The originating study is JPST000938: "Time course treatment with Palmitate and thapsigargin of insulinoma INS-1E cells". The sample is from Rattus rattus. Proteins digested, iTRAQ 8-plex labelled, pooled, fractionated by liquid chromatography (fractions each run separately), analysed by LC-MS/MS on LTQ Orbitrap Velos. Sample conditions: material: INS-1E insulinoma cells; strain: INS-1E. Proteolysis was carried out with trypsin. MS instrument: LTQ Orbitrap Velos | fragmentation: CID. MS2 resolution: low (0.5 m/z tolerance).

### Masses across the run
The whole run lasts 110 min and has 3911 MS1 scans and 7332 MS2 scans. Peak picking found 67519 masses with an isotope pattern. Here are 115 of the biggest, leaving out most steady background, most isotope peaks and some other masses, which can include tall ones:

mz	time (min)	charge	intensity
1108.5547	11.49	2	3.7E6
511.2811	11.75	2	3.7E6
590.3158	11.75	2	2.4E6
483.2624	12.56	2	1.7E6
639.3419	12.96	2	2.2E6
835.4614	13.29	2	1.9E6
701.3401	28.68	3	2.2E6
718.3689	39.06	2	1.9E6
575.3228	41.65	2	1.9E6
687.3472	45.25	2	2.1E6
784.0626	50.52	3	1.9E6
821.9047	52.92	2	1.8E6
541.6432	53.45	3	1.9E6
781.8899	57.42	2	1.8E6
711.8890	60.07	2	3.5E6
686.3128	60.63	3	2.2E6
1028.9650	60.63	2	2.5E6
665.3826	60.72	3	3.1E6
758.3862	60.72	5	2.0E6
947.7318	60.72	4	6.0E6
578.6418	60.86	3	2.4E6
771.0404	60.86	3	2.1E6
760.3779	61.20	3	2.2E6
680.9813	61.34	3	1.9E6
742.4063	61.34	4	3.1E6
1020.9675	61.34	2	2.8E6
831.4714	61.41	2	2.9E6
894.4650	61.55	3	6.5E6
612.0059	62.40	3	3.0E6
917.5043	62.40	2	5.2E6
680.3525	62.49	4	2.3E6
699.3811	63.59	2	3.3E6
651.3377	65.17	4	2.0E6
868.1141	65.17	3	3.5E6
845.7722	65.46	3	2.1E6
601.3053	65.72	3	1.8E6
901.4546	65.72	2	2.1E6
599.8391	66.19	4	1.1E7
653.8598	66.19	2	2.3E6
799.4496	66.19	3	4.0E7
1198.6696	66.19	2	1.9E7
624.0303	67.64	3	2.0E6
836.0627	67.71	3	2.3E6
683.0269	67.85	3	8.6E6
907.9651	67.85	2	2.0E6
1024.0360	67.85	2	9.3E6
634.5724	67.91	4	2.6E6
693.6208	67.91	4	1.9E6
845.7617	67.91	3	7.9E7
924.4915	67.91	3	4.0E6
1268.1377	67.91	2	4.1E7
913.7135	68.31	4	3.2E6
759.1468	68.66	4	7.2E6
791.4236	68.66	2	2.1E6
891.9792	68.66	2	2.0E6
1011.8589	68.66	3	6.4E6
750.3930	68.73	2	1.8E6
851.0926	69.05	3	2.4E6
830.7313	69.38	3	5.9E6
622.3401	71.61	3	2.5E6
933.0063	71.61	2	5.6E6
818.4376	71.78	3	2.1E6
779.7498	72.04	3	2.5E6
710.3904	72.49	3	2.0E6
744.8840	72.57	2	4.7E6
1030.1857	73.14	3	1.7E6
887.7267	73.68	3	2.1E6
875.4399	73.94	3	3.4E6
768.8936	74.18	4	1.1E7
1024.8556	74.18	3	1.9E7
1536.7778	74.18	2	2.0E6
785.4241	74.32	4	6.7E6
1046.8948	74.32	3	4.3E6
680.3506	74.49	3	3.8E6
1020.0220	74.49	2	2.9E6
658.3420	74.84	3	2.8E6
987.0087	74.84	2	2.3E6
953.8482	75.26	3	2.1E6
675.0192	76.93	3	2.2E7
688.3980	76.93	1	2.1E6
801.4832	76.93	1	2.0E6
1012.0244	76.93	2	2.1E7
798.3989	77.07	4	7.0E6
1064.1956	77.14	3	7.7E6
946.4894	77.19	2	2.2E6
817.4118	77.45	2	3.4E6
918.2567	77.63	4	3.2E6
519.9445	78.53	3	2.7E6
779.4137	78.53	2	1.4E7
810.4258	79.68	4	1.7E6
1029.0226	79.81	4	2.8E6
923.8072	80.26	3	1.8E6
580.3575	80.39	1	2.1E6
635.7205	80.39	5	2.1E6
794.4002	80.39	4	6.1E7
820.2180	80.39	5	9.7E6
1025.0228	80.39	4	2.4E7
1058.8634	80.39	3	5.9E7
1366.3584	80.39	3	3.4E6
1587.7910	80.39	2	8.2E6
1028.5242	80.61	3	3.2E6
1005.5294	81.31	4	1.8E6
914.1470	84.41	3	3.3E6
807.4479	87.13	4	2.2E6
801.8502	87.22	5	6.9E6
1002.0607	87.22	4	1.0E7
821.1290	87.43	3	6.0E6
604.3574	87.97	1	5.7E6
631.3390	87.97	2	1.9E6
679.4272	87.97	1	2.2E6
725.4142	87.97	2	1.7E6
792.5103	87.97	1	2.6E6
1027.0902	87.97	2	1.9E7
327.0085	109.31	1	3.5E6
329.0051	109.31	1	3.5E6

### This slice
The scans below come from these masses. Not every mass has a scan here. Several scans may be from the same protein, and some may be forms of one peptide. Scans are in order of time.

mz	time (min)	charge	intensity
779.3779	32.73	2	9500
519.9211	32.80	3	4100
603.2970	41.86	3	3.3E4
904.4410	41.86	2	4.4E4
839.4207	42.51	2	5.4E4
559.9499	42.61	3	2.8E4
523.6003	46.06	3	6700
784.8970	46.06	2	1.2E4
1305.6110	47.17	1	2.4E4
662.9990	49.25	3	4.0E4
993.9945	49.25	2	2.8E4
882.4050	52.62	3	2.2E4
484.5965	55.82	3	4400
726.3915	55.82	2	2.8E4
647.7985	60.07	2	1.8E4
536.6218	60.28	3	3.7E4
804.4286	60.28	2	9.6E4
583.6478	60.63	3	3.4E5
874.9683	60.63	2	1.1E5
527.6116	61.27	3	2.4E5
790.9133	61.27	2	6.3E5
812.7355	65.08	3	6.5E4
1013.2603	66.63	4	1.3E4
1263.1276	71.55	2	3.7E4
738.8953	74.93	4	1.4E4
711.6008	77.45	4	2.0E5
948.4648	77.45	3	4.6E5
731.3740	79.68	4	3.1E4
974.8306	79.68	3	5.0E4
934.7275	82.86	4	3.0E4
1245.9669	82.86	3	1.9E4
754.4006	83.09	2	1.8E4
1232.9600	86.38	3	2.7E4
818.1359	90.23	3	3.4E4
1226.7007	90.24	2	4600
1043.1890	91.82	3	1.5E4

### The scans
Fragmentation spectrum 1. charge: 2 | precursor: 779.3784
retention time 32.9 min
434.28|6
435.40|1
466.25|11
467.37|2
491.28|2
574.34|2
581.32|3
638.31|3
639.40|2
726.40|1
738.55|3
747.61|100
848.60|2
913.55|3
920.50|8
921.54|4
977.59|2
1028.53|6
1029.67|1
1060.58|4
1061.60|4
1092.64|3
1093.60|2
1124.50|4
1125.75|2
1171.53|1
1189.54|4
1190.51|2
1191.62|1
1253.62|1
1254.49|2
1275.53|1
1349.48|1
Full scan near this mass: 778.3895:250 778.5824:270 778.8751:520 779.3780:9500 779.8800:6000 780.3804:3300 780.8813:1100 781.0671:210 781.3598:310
Sequence: (+304.21)-EGM(+15.99)PLEDYQR (99%)
What each peak is:
434.28,b1+
435.40,b1+ 13C
466.25,y3+
467.37,y3+ 13C
491.28,b2+
581.32,y4+
638.31,b3+
639.40,b3+ 13C
920.50,y7+
921.54,y7+ 13C
977.59,b6+
1092.64,b7+
1093.60,b7+ 13C
1124.50,y9+

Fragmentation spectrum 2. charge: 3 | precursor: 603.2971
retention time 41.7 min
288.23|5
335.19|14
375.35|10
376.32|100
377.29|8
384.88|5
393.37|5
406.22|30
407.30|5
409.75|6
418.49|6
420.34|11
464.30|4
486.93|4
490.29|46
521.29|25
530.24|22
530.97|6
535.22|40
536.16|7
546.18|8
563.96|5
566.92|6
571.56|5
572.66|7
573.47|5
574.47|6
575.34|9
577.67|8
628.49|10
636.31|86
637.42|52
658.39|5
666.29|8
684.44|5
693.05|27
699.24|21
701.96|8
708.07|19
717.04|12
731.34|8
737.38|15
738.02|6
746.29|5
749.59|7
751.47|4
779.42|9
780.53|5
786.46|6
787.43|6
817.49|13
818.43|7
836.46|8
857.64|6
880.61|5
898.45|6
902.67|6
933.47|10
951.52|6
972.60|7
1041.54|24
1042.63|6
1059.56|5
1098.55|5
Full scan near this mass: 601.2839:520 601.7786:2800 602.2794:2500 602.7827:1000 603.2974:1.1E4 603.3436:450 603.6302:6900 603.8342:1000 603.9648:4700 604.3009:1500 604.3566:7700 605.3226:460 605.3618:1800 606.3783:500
Sequence: (+304.21)-APPESADSLTEAC(+57.02)R (99%)
What each peak is:
335.19,y2+
375.35,y6++
376.32,b1+
377.29,b1+ 13C
406.22,y3+
407.30,y3+ 13C
486.93,b7++
521.29,b8-H2O++
530.24,b8++
535.22,y4+
536.16,y4+ 13C
628.49,b10-H2O++
636.31,y5+
693.05,b11-H2O++
701.96,b11++
708.07,y13-H2O++
717.04,y13++
731.34,y6-H2O+
737.38,b12++
786.46,b5+
817.49,b13++
836.46,y7+
857.64,b6+
933.47,y8-H2O+
951.52,y8+
972.60,b7+
1041.54,b8-H2O+
1042.63,b8-H2O+ 13C
1059.56,b8+

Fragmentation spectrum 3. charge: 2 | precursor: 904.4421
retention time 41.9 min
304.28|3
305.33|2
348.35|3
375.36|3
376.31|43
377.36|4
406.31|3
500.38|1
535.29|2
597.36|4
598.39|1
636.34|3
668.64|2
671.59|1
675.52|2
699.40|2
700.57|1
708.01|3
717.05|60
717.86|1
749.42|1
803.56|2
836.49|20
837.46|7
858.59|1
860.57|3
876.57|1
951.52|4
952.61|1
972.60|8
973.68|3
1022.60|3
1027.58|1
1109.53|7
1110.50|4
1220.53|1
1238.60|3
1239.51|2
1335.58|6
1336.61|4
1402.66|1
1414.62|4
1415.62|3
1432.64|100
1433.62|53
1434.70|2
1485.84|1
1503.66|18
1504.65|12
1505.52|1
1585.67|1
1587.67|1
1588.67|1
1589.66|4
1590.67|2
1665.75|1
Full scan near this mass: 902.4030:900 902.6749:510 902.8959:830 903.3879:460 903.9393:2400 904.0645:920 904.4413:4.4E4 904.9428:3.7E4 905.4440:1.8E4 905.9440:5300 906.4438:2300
Same neutral mass as scan 2, in a different charge state and at about the same time. Recurring here: scan 2's b1+, b7+, y3+, y4+, y5+, y7+, y8+ and y13++.
Sequence: (+304.21)-APPESADSLTEAC(+57.02)R (99%)
What each peak is:
348.35,a1+
376.31,b1+
377.36,b1+ 13C
406.31,y3+
535.29,y4+
636.34,y5+
668.64,y12++
708.01,y13-H2O++
717.05,y13++
749.42,y6+
836.49,y7+
837.46,y7+ 13C
951.52,y8+
952.61,y8+ 13C
972.60,b7+
973.68,b7+ 13C
1022.60,y9+
1109.53,y10+
1110.50,y10+ 13C
1238.60,y11+
1239.51,y11+ 13C
1335.58,y12+
1336.61,y12+ 13C
1414.62,y13-H2O+
1432.64,y13+
1433.62,y13+ 13C

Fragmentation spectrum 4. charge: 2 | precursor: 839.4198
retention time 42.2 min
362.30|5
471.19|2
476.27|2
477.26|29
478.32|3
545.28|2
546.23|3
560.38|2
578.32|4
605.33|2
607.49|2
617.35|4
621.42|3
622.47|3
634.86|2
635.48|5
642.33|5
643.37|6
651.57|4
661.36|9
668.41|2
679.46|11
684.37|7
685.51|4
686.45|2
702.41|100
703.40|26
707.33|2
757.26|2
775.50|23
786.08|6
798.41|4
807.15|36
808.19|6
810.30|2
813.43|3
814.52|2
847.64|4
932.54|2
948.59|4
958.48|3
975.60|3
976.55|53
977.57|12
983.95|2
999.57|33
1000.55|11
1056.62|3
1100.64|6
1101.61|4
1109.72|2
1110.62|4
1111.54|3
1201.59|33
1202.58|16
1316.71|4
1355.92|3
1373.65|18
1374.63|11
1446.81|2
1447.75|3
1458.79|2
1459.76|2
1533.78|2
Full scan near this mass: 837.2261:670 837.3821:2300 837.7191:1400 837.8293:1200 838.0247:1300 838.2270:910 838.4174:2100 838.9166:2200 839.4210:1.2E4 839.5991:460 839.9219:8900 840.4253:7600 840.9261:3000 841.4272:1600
Sequence: (+304.21)-GDTTPAEPPFEGR (99%)
What each peak is:
362.30,b1+
477.26,b2+
478.32,b2+ 13C
560.38,b3-H2O+
578.32,b3+
605.33,y5+
661.36,b4-H2O+
679.46,b4+
684.37,y6-H2O+
685.51,y6-H2O+ 13C
702.41,y6+
703.40,y6+ 13C
813.43,y7-H2O+
847.64,b6+
948.59,a7+
958.48,b7-H2O+
976.55,b7+
977.57,b7+ 13C
999.57,y9+
1000.55,y9+ 13C
1056.62,b8-NH3+
1100.64,y10+
1101.61,y10+ 13C
1201.59,y11+
1202.58,y11+ 13C
1316.71,y12+
1446.81,b11+

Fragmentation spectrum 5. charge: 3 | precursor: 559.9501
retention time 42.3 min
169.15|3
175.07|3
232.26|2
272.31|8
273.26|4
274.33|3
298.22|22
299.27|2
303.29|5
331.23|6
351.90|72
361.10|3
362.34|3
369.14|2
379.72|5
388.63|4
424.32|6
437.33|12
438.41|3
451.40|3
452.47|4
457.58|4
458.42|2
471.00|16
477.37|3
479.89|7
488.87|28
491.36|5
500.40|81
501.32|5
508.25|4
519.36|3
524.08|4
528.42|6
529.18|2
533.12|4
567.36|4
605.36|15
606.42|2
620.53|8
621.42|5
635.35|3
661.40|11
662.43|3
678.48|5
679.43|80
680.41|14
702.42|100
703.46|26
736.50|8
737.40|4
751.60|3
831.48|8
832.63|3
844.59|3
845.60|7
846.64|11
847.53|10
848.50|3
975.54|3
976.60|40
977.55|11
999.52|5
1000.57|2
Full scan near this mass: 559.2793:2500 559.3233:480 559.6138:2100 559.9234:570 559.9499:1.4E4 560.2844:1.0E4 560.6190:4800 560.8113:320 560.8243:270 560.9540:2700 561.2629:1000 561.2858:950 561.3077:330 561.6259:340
Same neutral mass as scan 4, at another charge and at about the same time. The peaks in common include that scan's b2+, b4+, b7+, y5+, y6+ and y9+.
Sequence: (+304.21)-GDTTPAEPPFEGR (99%)
What each peak is:
232.26,y2+
351.90,y6++
424.32,b6++
477.37,b2+
488.87,b7++
500.40,y9++
508.25,y4+
605.36,y5+
606.42,y5+ 13C
661.40,b4-H2O+
662.43,b4-H2O+ 13C
679.43,b4+
680.41,b4+ 13C
702.42,y6+
703.46,y6+ 13C
831.48,y7+
832.63,y7+ 13C
976.60,b7+
977.55,b7+ 13C
999.52,y9+
1000.57,y9+ 13C

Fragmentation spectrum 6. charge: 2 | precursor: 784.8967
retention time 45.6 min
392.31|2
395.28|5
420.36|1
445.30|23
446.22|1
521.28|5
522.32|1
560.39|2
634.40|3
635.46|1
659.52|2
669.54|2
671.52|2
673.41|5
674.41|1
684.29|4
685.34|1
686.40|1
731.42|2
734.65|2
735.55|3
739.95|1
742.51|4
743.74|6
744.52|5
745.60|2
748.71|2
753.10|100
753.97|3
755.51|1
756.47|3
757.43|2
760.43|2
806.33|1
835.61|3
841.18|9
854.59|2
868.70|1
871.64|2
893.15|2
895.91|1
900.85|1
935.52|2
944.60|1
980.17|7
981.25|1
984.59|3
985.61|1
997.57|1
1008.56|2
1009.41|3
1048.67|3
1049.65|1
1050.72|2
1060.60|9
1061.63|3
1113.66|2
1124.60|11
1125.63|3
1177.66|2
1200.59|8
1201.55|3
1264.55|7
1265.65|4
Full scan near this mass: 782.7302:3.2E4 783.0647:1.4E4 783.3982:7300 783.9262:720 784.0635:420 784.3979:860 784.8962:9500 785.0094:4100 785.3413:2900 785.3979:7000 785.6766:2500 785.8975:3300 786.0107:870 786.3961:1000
Sequence: (+304.21)-SELEM(+15.99)VN(+0.98)GNVR (99%)
What each peak is:
445.30,y4+
446.22,y4+ 13C
521.28,b2+
522.32,b2+ 13C
634.40,b3+
635.46,b3+ 13C
735.55,a4+
1048.67,y9+
1049.65,y9+ 13C
1124.60,b7+
1125.63,b7+ 13C

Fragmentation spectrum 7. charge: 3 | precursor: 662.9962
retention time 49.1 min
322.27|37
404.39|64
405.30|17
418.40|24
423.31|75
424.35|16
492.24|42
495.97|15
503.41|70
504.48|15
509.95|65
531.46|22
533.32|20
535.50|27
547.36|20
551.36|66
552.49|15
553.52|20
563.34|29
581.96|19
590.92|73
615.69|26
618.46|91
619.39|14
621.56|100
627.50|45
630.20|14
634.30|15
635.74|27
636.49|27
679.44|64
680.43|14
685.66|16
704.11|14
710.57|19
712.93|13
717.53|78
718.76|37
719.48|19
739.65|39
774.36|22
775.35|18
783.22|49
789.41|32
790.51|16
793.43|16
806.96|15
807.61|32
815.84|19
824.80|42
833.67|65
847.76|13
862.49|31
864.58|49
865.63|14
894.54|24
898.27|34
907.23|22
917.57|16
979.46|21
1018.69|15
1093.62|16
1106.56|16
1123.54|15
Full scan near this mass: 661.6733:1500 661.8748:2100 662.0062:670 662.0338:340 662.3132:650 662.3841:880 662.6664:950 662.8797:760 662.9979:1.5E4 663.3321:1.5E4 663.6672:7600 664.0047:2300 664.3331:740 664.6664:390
Sequence: (+304.21)-VVDVM(+15.99)DNSQQQTFR (99%)
What each peak is:
322.27,y2+
404.39,b1+
423.31,y3+
424.35,y3+ 13C
503.41,b2+
504.48,b2+ 13C
533.32,y4-H2O+
547.36,b7++
551.36,y4+
552.49,y4+ 13C
553.52,y9-H2O++
581.96,b8-H2O++
590.92,b8++
618.46,b3+
619.39,b3+ 13C
635.74,y10++
679.44,y5+
680.43,y5+ 13C
685.66,y11++
717.53,b4+
783.22,b11++
807.61,y6+
833.67,b12++
864.58,b5+
865.63,b5+ 13C
894.54,y7+
907.23,b13++
979.46,b6+
1093.62,b7+
1106.56,y9-NH3+
1123.54,y9+

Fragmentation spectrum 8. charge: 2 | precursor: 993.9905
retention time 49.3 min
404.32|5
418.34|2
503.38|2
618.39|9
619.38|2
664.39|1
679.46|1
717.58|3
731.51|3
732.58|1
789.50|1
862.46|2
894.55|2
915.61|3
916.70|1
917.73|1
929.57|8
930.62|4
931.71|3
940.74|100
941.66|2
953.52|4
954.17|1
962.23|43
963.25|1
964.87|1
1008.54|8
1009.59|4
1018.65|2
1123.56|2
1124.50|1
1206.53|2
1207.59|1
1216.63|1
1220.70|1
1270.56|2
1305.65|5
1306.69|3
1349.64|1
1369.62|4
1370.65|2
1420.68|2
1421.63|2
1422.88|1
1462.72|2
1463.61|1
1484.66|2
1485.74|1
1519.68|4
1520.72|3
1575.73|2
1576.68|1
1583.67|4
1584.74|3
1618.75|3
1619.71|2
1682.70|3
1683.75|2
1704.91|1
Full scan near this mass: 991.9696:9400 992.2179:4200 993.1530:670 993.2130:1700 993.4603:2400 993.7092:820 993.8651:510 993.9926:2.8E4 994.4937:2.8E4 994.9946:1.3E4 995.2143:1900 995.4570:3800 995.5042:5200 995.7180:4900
Same neutral mass as scan 7, at another charge and at about the same time. Recurring here: that scan's b1+, b2+, b3+ and b4+.
Sequence: (+304.21)-VVDVM(+15.99)DNSQQQTFR (90%)
What each peak is:
404.32,b1+
503.38,b2+
618.39,b3+
619.38,b3+ 13C
717.58,b4+
1008.54,y8+
1009.59,y8+ 13C
1270.56,y10+
1369.62,y11+
1370.65,y11+ 13C
1484.66,y12+
1485.74,y12+ 13C
1583.67,y13+
1584.74,y13+ 13C

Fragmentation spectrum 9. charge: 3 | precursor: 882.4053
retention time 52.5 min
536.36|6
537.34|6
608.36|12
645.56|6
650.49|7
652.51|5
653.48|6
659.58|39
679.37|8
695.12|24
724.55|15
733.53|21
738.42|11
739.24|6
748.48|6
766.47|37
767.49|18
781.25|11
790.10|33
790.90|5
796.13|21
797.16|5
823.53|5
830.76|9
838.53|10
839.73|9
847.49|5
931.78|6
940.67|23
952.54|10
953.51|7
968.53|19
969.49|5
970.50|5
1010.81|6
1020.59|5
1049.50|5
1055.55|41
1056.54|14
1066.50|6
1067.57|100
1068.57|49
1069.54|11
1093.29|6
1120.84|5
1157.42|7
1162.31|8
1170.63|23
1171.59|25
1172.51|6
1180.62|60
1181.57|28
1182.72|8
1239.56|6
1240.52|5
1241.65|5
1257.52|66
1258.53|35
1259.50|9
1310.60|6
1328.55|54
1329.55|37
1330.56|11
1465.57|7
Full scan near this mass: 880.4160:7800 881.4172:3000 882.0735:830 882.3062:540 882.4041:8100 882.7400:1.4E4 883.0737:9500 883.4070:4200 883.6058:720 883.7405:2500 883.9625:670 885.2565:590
Sequence: (+304.21)-TC(+57.02)SLGEDIHASDSSDSAFQSAR (99%)
What each peak is:
608.36,y5+
653.48,b3+
659.58,b9++
679.37,y6+
695.12,b10++
724.55,y14-H2O++
733.53,y14++
738.42,b11++
766.47,y7+ or b4+
790.10,y15++
796.13,b12++
823.53,b5+
838.53,y16-H2O++
847.49,y16++
940.67,y18++ or b15++
952.54,b6+
953.51,b6+ 13C
968.53,y9+
969.49,y9+ 13C
1049.50,b7-H2O+
1055.55,y10+
1056.54,y10+ 13C
1067.57,b7+
1068.57,b7+ 13C
1093.29,b18++
1170.63,y11+
1180.62,b8+
1181.57,b8+ 13C
1239.56,y12-H2O+
1240.52,y12-H2O+ 13C
1257.52,y12+
1258.53,y12+ 13C
1310.60,y13-H2O+
1328.55,y13+
1329.55,y13+ 13C
1465.57,y14+

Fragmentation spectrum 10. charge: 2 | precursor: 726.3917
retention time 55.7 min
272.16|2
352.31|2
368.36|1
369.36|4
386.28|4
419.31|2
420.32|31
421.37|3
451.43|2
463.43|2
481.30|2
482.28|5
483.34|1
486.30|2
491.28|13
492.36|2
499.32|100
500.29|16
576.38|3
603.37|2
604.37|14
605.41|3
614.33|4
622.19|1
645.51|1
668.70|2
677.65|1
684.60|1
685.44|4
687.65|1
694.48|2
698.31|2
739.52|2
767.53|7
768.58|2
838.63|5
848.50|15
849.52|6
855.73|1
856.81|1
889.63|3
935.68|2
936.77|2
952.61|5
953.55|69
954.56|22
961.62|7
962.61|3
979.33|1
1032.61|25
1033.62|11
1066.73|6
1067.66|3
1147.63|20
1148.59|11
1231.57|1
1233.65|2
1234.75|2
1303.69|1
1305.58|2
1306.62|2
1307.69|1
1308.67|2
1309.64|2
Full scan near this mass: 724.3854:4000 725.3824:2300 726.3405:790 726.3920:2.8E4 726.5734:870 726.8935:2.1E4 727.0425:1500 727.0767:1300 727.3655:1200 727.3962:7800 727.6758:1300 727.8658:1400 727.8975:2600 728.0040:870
Sequence: (+304.21)-DAIYADLPNR (99%)
What each peak is:
369.36,y3-NH3+
386.28,y3+
420.32,b1+
421.37,b1+ 13C
482.28,y4-NH3+
483.34,y4-NH3+ 13C
491.28,b2+
492.36,b2+ 13C
499.32,y4+
500.29,y4+ 13C
576.38,a3+
604.37,b3+
605.41,b3+ 13C
614.33,y5+
685.44,y6+
767.53,b4+
768.58,b4+ 13C
838.63,b5+
848.50,y7+
849.52,y7+ 13C
953.55,b6+
954.56,b6+ 13C
961.62,y8+
962.61,y8+ 13C
1032.61,y9+
1033.62,y9+ 13C
1066.73,b7+
1067.66,b7+ 13C

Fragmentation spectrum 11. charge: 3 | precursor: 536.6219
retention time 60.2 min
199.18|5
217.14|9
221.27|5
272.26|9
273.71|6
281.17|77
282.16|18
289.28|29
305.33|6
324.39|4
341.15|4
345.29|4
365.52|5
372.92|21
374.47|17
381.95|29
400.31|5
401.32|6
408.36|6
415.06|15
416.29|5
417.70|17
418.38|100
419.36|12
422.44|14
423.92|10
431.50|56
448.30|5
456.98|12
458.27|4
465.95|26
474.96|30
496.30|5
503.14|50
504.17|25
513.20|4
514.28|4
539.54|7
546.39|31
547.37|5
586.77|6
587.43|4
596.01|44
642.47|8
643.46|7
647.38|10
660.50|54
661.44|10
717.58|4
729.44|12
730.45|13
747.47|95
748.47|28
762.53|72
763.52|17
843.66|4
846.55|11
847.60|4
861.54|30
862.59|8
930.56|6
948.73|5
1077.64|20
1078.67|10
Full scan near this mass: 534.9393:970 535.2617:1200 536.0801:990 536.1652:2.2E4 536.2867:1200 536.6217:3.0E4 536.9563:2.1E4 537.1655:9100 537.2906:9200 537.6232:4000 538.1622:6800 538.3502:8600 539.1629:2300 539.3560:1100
Sequence: (+304.21)-LQTDVSELENR (99%)
What each peak is:
272.26,y2-NH3+
289.28,y2+
374.47,y6++
381.95,b4++
400.31,y3-H2O+
401.32,y3-NH3+
418.38,b1+ or y3+
422.44,b5-H2O++
423.92,y7++
431.50,b5++
465.95,b6-H2O++
474.96,b6++
539.54,b7++
546.39,b2+
547.37,b2+ 13C
596.01,y10++ or b8++
647.38,b3+
660.50,y5+ or b9++
717.58,b10++
729.44,y6-H2O+
730.45,y6-NH3+
747.47,y6+
748.47,y6+ 13C
762.53,b4+
763.52,b4+ 13C
843.66,b5-H2O+
846.55,y7+
847.60,y7+ 13C
861.54,b5+
862.59,b5+ 13C
948.73,b6+
1077.64,b7+
1078.67,b7+ 13C

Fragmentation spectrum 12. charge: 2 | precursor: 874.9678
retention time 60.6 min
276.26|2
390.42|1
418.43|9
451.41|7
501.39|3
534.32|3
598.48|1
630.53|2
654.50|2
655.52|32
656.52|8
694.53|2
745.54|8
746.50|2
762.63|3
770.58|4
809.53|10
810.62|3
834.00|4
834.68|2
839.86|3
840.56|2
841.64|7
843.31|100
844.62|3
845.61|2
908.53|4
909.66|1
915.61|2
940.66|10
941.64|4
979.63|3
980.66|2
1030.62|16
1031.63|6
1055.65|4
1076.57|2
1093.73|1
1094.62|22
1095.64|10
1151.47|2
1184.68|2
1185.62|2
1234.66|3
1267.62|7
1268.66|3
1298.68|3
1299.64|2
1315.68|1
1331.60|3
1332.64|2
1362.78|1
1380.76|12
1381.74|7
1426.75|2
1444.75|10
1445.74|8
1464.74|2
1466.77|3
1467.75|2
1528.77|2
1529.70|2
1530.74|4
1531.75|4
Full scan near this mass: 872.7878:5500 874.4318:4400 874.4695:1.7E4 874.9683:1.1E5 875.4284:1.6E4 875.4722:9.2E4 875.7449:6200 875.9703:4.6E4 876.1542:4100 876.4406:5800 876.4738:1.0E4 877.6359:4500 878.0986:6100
Sequence: (+304.21)-LM(+15.99)EDVADGFK(+304.21) (99%)
What each peak is:
390.42,a1+
418.43,b1+
451.41,y1+
598.48,y2+
655.52,y3+
656.52,y3+ 13C
770.58,y4+
809.53,b4+
810.62,b4+ 13C
841.64,y5+
908.53,b5+
909.66,b5+ 13C
940.66,y6+
941.64,y6+ 13C
979.63,b6+
980.66,b6+ 13C
1055.65,y7+
1094.62,b7+
1095.64,b7+ 13C
1184.68,y8+
1185.62,y8+ 13C
1298.68,b9+
1299.64,b9+ 13C

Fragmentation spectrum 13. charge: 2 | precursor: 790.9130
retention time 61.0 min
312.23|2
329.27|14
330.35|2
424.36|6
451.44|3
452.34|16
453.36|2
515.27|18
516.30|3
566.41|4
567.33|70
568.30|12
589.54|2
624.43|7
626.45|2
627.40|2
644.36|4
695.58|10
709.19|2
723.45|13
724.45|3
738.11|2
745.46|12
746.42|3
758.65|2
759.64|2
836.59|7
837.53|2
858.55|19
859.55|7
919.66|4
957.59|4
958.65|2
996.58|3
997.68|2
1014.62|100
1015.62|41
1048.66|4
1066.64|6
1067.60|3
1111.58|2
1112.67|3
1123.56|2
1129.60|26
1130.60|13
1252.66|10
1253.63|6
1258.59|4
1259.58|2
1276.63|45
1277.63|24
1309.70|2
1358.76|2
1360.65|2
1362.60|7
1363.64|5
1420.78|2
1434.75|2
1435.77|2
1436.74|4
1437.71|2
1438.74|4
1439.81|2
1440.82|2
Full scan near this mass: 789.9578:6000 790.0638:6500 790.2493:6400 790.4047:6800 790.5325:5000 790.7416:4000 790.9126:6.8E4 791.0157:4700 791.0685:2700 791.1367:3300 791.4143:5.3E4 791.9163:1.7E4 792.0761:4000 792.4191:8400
Sequence: (+304.21)-FDGVLTEGEGPR (99%)
What each peak is:
312.23,y3-NH3+
329.27,y3+
424.36,a1+
452.34,b1+
453.36,b1+ 13C
515.27,y5+
516.30,y5+ 13C
567.33,b2+
568.30,b2+ 13C
624.43,b3+
626.45,y6-H2O+
644.36,y6+
695.58,a4+
723.45,b4+
724.45,b4+ 13C
745.46,y7+
746.42,y7+ 13C
836.59,b5+
837.53,b5+ 13C
858.55,y8+
859.55,y8+ 13C
919.66,b6-H2O+
957.59,y9+
958.65,y9+ 13C
996.58,y10-H2O+
997.68,y10-H2O+ 13C
1014.62,y10+
1015.62,y10+ 13C
1048.66,b7-H2O+
1066.64,b7+
1067.60,b7+ 13C
1111.58,y11-H2O+
1112.67,y11-NH3+
1123.56,b8+
1129.60,y11+
1130.60,y11+ 13C
1252.66,b9+
1253.63,b9+ 13C
1309.70,b10+

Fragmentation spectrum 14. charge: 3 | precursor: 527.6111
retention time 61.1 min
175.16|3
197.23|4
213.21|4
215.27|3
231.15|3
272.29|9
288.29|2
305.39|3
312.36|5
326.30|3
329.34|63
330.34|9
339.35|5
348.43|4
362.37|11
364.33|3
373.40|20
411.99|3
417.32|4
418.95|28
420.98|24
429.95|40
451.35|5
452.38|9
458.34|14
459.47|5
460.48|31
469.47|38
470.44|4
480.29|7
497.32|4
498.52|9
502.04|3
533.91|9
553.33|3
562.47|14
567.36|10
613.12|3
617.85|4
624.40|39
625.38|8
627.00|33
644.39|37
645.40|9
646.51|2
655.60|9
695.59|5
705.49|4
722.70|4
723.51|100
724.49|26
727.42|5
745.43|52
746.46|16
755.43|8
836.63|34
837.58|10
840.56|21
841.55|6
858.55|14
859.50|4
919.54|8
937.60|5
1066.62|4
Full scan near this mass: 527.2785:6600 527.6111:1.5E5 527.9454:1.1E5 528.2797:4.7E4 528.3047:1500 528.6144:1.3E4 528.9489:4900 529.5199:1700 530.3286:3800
Same neutral mass as scan 13, at another charge and at about the same time. Recurring here: scan 13's b3+, b4+, b5+, b7+, y3+, y6+, y7+ and y8+.
Sequence: (+304.21)-FDGVLTEGEGPR (99%)
What each peak is:
175.16,y1+
272.29,y2+
312.36,y3-NH3+
329.34,y3+
362.37,b4++
364.33,y7-H2O++
373.40,y7++
418.95,b5++
420.98,y8-H2O++
429.95,y8++
452.38,b1+
458.34,y4+
459.47,y4+ 13C
460.48,b6-H2O++
469.47,b6++
497.32,y5-H2O+
533.91,b7++
562.47,b8++
567.36,b2+
624.40,b3+
625.38,b3+ 13C
627.00,b9++
644.39,y6+
645.40,y6+ 13C
655.60,b10++
705.49,b4-H2O+
723.51,b4+
724.49,b4+ 13C
727.42,y7-H2O+
745.43,y7+
746.46,y7+ 13C
836.63,b5+
837.58,b5+ 13C
840.56,y8-H2O+
858.55,y8+
859.50,y8+ 13C
919.54,b6-H2O+
937.60,b6+
1066.62,b7+

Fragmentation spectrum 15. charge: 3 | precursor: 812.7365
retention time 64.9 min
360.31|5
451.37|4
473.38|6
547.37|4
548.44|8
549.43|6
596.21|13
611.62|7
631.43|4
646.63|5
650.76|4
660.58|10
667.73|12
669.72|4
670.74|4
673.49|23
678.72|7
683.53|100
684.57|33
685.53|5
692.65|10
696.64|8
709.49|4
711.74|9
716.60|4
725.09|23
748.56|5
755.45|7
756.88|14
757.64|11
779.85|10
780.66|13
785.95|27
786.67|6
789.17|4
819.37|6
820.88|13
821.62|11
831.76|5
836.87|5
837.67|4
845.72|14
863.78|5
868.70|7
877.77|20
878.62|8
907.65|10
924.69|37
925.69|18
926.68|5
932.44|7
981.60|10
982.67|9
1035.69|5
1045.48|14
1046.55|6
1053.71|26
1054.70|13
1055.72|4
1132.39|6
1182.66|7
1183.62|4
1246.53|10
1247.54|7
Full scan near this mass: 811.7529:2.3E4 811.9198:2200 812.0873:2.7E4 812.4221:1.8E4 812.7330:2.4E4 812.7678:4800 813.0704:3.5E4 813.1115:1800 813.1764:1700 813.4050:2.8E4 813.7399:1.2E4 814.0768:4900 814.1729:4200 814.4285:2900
Sequence: (+42.01)-M(+15.99)DDQRDLISNHEQLPILGQR (99%)
What each peak is:
360.31,y3+
473.38,y4+
596.21,y10++
673.49,y17+++
683.53,y6+
684.57,y6+ 13C
692.65,b11++
696.64,y12++
711.74,y18+++
756.88,b12++
819.37,b6+
820.88,b13++
877.77,b14++
907.65,y8-NH3+
924.69,y8+
925.69,y8+ 13C
932.44,b7+
1035.69,y9-H2O+
1045.48,b8+
1046.55,b8+ 13C
1053.71,y9+
1054.70,y9+ 13C
1246.53,b10+
1247.54,b10+ 13C

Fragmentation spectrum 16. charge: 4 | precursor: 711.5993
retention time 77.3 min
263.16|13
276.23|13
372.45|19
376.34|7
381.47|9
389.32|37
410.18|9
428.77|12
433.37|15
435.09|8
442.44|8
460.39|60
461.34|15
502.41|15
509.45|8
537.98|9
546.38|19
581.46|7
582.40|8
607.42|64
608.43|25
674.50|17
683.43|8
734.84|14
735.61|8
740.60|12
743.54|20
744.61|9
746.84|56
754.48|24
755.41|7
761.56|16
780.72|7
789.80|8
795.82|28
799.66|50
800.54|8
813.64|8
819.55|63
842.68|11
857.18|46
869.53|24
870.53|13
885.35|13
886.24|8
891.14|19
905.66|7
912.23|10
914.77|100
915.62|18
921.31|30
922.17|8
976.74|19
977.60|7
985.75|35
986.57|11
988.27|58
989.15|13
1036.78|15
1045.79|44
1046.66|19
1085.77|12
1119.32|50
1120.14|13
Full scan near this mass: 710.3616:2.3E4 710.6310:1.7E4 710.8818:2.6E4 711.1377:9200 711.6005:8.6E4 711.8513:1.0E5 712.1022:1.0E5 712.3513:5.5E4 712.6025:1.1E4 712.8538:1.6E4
Sequence: (+304.21)-AGLQSLEASGHLEDDFDM(+15.99)FALTR (99%)
What each peak is:
276.23,y2+
376.34,b1+
389.32,y3+
433.37,b2+
442.44,y4-H2O+
460.39,y4+
461.34,y4+ 13C
546.38,b3+
581.46,b9++
607.42,y5+
608.43,y5+ 13C
674.50,b4+
734.84,b12++
743.54,b5-H2O+
744.61,b5-H2O+ 13C
754.48,y6+
755.41,y6+ 13C
761.56,b5+
799.66,b13++
813.64,y13++
857.18,b14++
869.53,y7+
870.53,y7+ 13C
885.35,y15++
905.66,b15-H2O++
914.77,b15++
921.31,y16++
985.75,y17++
988.27,b16++
1036.78,b17-H2O++
1045.79,b17++
1085.77,y19++
1119.32,b18++

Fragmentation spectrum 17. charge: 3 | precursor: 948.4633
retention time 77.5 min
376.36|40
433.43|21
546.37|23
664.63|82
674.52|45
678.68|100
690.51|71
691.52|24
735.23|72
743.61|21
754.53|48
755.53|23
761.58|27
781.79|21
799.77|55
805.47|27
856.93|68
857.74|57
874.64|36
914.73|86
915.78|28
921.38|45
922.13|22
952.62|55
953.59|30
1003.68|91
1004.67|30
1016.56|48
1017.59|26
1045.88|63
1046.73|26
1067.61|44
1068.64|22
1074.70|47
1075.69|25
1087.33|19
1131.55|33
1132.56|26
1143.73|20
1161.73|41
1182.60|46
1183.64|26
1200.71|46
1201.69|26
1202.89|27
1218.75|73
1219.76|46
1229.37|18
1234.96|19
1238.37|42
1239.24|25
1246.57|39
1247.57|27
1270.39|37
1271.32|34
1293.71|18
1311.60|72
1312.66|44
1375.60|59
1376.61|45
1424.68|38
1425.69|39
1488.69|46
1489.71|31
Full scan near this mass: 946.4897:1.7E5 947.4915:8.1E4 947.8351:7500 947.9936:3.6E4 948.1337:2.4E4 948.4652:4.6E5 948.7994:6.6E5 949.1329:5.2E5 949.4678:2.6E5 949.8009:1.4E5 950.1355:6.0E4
Same neutral mass as scan 16, at another charge and at about the same time. Recurring here: that scan's b5+, b12++, b13++, b14++, b15++, b17++, y6+ and y16++.
Sequence: (+304.21)-AGLQSLEASGHLEDDFDM(+15.99)FALTR (99%)
What each peak is:
376.36,b1+
433.43,b2+
546.37,b3+
674.52,b4+
678.68,b11++
735.23,b12++
754.53,y6+
755.53,y6+ 13C
761.58,b5+
799.77,b13++
856.93,b14++
874.64,b6+
914.73,b15++
921.38,y16++
1003.68,b7+
1004.67,b7+ 13C
1016.56,y8+
1017.59,y8+ 13C
1045.88,b17++
1074.70,b8+
1075.69,b8+ 13C
1131.55,y9+
1132.56,y9+ 13C
1143.73,b9-H2O+
1161.73,b9+
1200.71,b10-H2O+
1218.75,b10+
1219.76,b10+ 13C
1234.96,y22++
1246.57,y10+
1247.57,y10+ 13C
1375.60,y11+
1376.61,y11+ 13C
1488.69,y12+
1489.71,y12+ 13C

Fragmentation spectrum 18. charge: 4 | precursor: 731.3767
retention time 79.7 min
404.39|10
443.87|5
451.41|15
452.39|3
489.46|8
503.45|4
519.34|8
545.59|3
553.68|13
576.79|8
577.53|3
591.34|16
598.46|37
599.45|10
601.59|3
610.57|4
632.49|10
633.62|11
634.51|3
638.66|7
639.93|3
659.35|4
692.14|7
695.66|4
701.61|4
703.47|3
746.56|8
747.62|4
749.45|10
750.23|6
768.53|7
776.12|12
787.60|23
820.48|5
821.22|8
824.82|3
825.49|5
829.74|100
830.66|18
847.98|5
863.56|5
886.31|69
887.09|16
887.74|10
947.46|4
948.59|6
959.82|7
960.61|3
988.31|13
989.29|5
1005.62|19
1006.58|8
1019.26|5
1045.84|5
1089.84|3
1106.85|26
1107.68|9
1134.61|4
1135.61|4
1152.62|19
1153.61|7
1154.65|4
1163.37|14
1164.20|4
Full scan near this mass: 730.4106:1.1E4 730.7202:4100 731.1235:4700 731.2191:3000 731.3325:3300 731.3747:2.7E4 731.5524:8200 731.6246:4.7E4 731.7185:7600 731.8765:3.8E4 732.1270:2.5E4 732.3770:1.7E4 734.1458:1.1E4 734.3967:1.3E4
Sequence: (+304.21)-VDLNSN(+0.98)GFIC(+57.02)DYELHELFK(+304.21) (90%)
What each peak is:
404.39,b1+
451.41,y1+
452.39,y1+ 13C
519.34,b2+
553.68,y10+++
591.34,y11+++
598.46,y2+
599.45,y2+ 13C
632.49,b3+
633.62,b9++
746.56,b4+
747.62,b4+ 13C
749.45,y9++
829.74,y10++
886.31,y11++
948.59,b6+
988.31,y13++
1005.62,b7+
1006.58,b7+ 13C
1045.84,y14++
1106.85,b16++
1134.61,b8-H2O+
1135.61,b8-NH3+
1152.62,b8+
1153.61,b8+ 13C
1163.37,b17++

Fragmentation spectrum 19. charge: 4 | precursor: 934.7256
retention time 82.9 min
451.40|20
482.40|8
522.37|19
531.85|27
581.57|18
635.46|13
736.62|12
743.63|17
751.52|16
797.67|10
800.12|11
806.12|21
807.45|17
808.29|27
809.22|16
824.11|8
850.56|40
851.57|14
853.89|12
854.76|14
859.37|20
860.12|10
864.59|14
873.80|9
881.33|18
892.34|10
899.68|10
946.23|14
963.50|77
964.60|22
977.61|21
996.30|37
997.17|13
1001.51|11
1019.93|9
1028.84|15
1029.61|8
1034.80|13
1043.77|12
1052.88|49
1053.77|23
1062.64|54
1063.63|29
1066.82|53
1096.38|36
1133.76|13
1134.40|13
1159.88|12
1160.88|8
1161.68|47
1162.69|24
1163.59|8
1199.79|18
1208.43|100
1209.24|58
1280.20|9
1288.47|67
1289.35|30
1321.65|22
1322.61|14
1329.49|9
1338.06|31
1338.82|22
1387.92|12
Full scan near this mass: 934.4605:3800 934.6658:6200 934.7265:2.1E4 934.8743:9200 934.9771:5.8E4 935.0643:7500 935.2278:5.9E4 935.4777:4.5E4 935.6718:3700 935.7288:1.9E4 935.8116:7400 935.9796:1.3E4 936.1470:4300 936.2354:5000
Sequence: (+304.21)-SEDDVLVVC(+57.02)PTILTEDGM(+15.99)QAQHLGATLALYR (99%)
What each peak is:
451.40,y3+
482.40,b6++
522.37,y4+
635.46,y5+
736.62,y6+
806.12,y22+++
807.45,y7+
850.56,b5+
851.57,b5+ 13C
864.59,y8+
881.33,y16++
963.50,b6+
964.60,b6+ 13C
977.61,y9+
996.30,y18++ or y27+++
1052.88,y19++
1062.64,b7+
1063.63,b7+ 13C
1159.88,y21++
1161.68,b8+
1162.69,b8+ 13C
1208.43,y22++
1288.47,y23++
1321.65,b9+
1322.61,b9+ 13C
1338.06,y24++

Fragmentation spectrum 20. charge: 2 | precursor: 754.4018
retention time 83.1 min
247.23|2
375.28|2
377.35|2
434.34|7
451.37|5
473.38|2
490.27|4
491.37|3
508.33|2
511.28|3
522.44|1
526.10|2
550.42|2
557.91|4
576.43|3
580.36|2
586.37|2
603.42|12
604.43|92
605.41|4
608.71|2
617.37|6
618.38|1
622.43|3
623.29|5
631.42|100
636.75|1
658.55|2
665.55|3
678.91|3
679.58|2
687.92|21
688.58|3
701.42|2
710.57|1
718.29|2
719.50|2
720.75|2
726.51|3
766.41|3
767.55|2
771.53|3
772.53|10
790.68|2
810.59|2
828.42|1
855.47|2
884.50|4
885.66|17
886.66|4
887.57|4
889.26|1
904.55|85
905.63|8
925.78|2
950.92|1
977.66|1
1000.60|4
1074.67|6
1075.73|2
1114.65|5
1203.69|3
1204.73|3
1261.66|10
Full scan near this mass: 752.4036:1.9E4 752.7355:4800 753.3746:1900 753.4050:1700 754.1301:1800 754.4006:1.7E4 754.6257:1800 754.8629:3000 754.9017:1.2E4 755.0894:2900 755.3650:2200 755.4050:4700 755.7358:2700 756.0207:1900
Sequence: (+304.21)-EGIPALDNFLD (99%)
What each peak is:
247.23,y2+
434.34,b1+
473.38,b2-H2O+
490.27,y4-H2O+
508.33,y4+
576.43,a3+
586.37,b3-H2O+
604.43,b3+
623.29,y5+
772.53,b5+
885.66,b6+
886.66,b6+ 13C
887.57,y8-NH3+
904.55,y8+
905.63,y8+ 13C
1074.67,y10+
1075.73,y10+ 13C
1114.65,b8+
1261.66,b9+

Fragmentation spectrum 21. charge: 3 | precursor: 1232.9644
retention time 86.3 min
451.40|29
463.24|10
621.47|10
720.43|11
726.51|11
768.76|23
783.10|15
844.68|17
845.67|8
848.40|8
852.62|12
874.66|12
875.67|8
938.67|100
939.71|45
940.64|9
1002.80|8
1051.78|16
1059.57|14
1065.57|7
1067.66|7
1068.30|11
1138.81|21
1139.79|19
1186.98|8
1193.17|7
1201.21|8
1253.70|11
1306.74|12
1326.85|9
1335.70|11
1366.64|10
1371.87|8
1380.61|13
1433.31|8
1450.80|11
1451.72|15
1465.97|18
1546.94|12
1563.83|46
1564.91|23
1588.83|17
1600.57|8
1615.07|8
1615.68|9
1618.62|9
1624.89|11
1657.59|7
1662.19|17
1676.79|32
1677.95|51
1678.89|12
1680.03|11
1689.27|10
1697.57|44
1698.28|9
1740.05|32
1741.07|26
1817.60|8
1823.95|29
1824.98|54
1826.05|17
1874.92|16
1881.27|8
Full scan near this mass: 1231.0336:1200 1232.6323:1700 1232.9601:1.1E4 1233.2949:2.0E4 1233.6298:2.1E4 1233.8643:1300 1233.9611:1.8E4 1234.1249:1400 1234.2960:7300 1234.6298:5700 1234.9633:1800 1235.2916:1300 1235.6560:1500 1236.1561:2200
Sequence: (+304.21)-ASPGNLSQFEDILFGNNDM(+15.99)STSIGIM(+15.99)GIK(+304.21) (99%)
What each peak is:
451.40,y1+
463.24,b2+
621.47,y3+
768.76,y4+
844.68,b6+
845.67,b6+ 13C
938.67,y6+
939.71,y6+ 13C
1051.78,y7+
1059.57,b8+
1067.66,y17++
1138.81,y8+
1139.79,y8+ 13C
1326.85,y10+
1335.70,b10+
1380.61,b23++
1450.80,b11+
1546.94,b12-NH3+
1563.83,b12+
1564.91,b12+ 13C
1588.83,y12+
1615.07,b28-H2O++
1676.79,b13+
1823.95,b14+
1881.27,b15+

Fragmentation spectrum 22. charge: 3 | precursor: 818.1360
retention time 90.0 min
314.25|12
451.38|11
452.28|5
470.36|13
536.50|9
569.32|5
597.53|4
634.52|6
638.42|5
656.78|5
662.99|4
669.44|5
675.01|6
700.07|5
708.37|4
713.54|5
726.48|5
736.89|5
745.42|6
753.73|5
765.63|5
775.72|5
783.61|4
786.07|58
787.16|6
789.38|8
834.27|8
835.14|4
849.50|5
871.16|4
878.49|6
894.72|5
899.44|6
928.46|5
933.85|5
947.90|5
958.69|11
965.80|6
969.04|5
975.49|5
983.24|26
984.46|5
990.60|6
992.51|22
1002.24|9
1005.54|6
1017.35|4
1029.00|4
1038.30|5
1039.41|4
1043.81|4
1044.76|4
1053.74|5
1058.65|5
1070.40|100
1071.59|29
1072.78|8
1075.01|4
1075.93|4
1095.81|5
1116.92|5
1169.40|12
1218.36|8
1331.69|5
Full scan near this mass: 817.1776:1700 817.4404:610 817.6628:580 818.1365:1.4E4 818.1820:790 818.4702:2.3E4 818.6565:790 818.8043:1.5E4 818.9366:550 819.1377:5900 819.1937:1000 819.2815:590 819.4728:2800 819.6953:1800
Sequence: (+304.21)-LQELGLLPLLTDEGSVRPTP (99%)
What each peak is:
314.25,y3+
470.36,y4+
536.50,b7++
569.32,y5+
638.42,y6-H2O+
713.54,y7+
958.69,b6+
983.24,b16-H2O++
992.51,b16++
1053.74,b7-H2O+
1058.65,y10+
1070.40,b17++
1169.40,b19++

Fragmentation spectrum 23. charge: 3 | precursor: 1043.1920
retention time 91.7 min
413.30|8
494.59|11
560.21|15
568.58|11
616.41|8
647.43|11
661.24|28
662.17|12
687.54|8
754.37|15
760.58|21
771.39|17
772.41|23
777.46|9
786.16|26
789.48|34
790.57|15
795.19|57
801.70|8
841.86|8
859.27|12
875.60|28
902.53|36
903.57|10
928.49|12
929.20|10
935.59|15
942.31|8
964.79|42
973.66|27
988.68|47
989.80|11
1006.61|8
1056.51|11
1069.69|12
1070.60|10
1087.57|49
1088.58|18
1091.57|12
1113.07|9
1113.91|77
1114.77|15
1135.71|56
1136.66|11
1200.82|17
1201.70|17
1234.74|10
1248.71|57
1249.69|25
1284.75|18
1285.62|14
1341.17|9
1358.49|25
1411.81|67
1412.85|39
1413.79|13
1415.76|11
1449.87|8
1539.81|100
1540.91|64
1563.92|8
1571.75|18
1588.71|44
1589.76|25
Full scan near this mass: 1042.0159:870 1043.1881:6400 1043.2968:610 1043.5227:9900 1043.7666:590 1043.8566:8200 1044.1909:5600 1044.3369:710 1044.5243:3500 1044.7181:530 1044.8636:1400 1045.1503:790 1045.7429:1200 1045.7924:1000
Sequence: (+304.21)-DNIIDLFLYQPQYLNAIQTM(+15.99)C(+57.02)PH (90%)
What each peak is:
413.30,y3+
560.21,y4+
568.58,b7++
647.43,b3+
661.24,y5+
662.17,y5+ 13C
760.58,b4+
771.39,y6-H2O+
772.41,y6-NH3+
786.16,y13-H2O++
789.48,y6+
790.57,y6+ 13C
795.19,y13++
859.27,y14++
875.60,b5+
902.53,y7+
903.57,y7+ 13C
964.79,b13++
973.66,y8+
988.68,b6+
989.80,b6+ 13C
1087.57,y9+
1088.58,y9+ 13C
1113.91,b16++
1135.71,b7+
1136.66,b7+ 13C
1200.82,y10+
1248.71,b8+
1249.69,b8+ 13C
1284.75,b19++
1358.49,b20++
1411.81,b9+
1412.85,b9+ 13C
1539.81,b10+
1540.91,b10+ 13C
1571.75,y13-NH3+
1588.71,y13+
1589.76,y13+ 13C

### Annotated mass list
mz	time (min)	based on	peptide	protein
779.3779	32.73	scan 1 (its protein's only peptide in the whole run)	(+304.21)-EGM(+15.99)PLEDYQR	Gle1 (rests on one peptide)
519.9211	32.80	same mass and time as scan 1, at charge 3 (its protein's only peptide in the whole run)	(+304.21)-EGM(+15.99)PLEDYQR	Gle1 (rests on one peptide)
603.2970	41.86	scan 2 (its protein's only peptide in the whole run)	(+304.21)-APPESADSLTEAC(+57.02)R	Hip1 (rests on one peptide)
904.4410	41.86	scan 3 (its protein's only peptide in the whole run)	(+304.21)-APPESADSLTEAC(+57.02)R	Hip1 (rests on one peptide)
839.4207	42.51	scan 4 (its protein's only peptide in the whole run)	(+304.21)-GDTTPAEPPFEGR	Bcam (rests on one peptide)
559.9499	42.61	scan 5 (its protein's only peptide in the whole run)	(+304.21)-GDTTPAEPPFEGR	Bcam (rests on one peptide)
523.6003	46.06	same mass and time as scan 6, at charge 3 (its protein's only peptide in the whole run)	(+304.21)-SELEM(+15.99)VN(+0.98)GNVR	Tom1 (rests on one peptide)
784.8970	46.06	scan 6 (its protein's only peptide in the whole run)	(+304.21)-SELEM(+15.99)VN(+0.98)GNVR	Tom1 (rests on one peptide)
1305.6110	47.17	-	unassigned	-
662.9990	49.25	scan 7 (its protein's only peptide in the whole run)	(+304.21)-VVDVM(+15.99)DNSQQQTFR	Wdhd1 (rests on one peptide)
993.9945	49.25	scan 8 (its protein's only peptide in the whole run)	(+304.21)-VVDVM(+15.99)DNSQQQTFR	Wdhd1 (rests on one peptide)
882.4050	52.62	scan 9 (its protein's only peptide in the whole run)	(+304.21)-TC(+57.02)SLGEDIHASDSSDSAFQSAR	Prickle1 (rests on one peptide)
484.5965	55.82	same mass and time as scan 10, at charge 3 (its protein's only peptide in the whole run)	(+304.21)-DAIYADLPNR	Pgm3 (rests on one peptide)
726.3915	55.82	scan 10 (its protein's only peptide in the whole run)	(+304.21)-DAIYADLPNR	Pgm3 (rests on one peptide)
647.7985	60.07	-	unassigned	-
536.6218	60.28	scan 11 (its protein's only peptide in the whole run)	(+304.21)-LQTDVSELENR	Lztfl1 (rests on one peptide)
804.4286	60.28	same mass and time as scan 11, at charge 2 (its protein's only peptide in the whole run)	(+304.21)-LQTDVSELENR	Lztfl1 (rests on one peptide)
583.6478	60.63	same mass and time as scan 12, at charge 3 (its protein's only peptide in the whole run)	(+304.21)-LM(+15.99)EDVADGFK(+304.21)	Msh6 (rests on one peptide)
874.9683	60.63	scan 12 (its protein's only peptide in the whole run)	(+304.21)-LM(+15.99)EDVADGFK(+304.21)	Msh6 (rests on one peptide)
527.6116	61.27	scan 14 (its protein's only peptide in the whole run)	(+304.21)-FDGVLTEGEGPR	Ero1a (rests on one peptide)
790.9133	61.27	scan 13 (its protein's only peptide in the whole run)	(+304.21)-FDGVLTEGEGPR	Ero1a (rests on one peptide)
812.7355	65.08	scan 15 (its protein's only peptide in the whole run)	(+42.01)-M(+15.99)DDQRDLISNHEQLPILGQR	Cd74 (rests on one peptide)
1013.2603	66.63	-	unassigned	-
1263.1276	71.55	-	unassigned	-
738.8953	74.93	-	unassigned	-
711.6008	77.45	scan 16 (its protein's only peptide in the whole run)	(+304.21)-AGLQSLEASGHLEDDFDM(+15.99)FALTR	Tom1 (rests on one peptide)
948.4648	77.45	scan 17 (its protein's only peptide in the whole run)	(+304.21)-AGLQSLEASGHLEDDFDM(+15.99)FALTR	Tom1 (rests on one peptide)
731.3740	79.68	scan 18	(+304.21)-VDLNSN(+0.98)GFIC(+57.02)DYELHELFK(+304.21)	Pls3
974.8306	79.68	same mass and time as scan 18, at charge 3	(+304.21)-VDLNSN(+0.98)GFIC(+57.02)DYELHELFK(+304.21)	Pls3
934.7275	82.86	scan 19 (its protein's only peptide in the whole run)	(+304.21)-SEDDVLVVC(+57.02)PTILTEDGM(+15.99)QAQHLGATLALYR	Dhx29 (rests on one peptide)
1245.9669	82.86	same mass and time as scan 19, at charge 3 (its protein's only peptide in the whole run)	(+304.21)-SEDDVLVVC(+57.02)PTILTEDGM(+15.99)QAQHLGATLALYR	Dhx29 (rests on one peptide)
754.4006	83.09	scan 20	(+304.21)-EGIPALDNFLD	Eef2
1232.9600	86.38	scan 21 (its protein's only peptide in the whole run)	(+304.21)-ASPGNLSQFEDILFGNNDM(+15.99)STSIGIM(+15.99)GIK(+304.21)	Msh2 (rests on one peptide)
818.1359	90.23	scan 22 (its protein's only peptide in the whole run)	(+304.21)-LQELGLLPLLTDEGSVRPTP	Smug1 (rests on one peptide)
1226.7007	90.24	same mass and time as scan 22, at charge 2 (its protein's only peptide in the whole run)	(+304.21)-LQELGLLPLLTDEGSVRPTP	Smug1 (rests on one peptide)
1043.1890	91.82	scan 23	(+304.21)-DNIIDLFLYQPQYLNAIQTM(+15.99)C(+57.02)PH	Eif3e

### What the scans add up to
- Scans 6, 16 and 17: 2 peptides of Target of myb1 homolog (Chicken), isoform CRA_a (Tom1, A6JY95, Rattus norvegicus). These scans cover residues 222-232 and 351-373 of its 500 residues.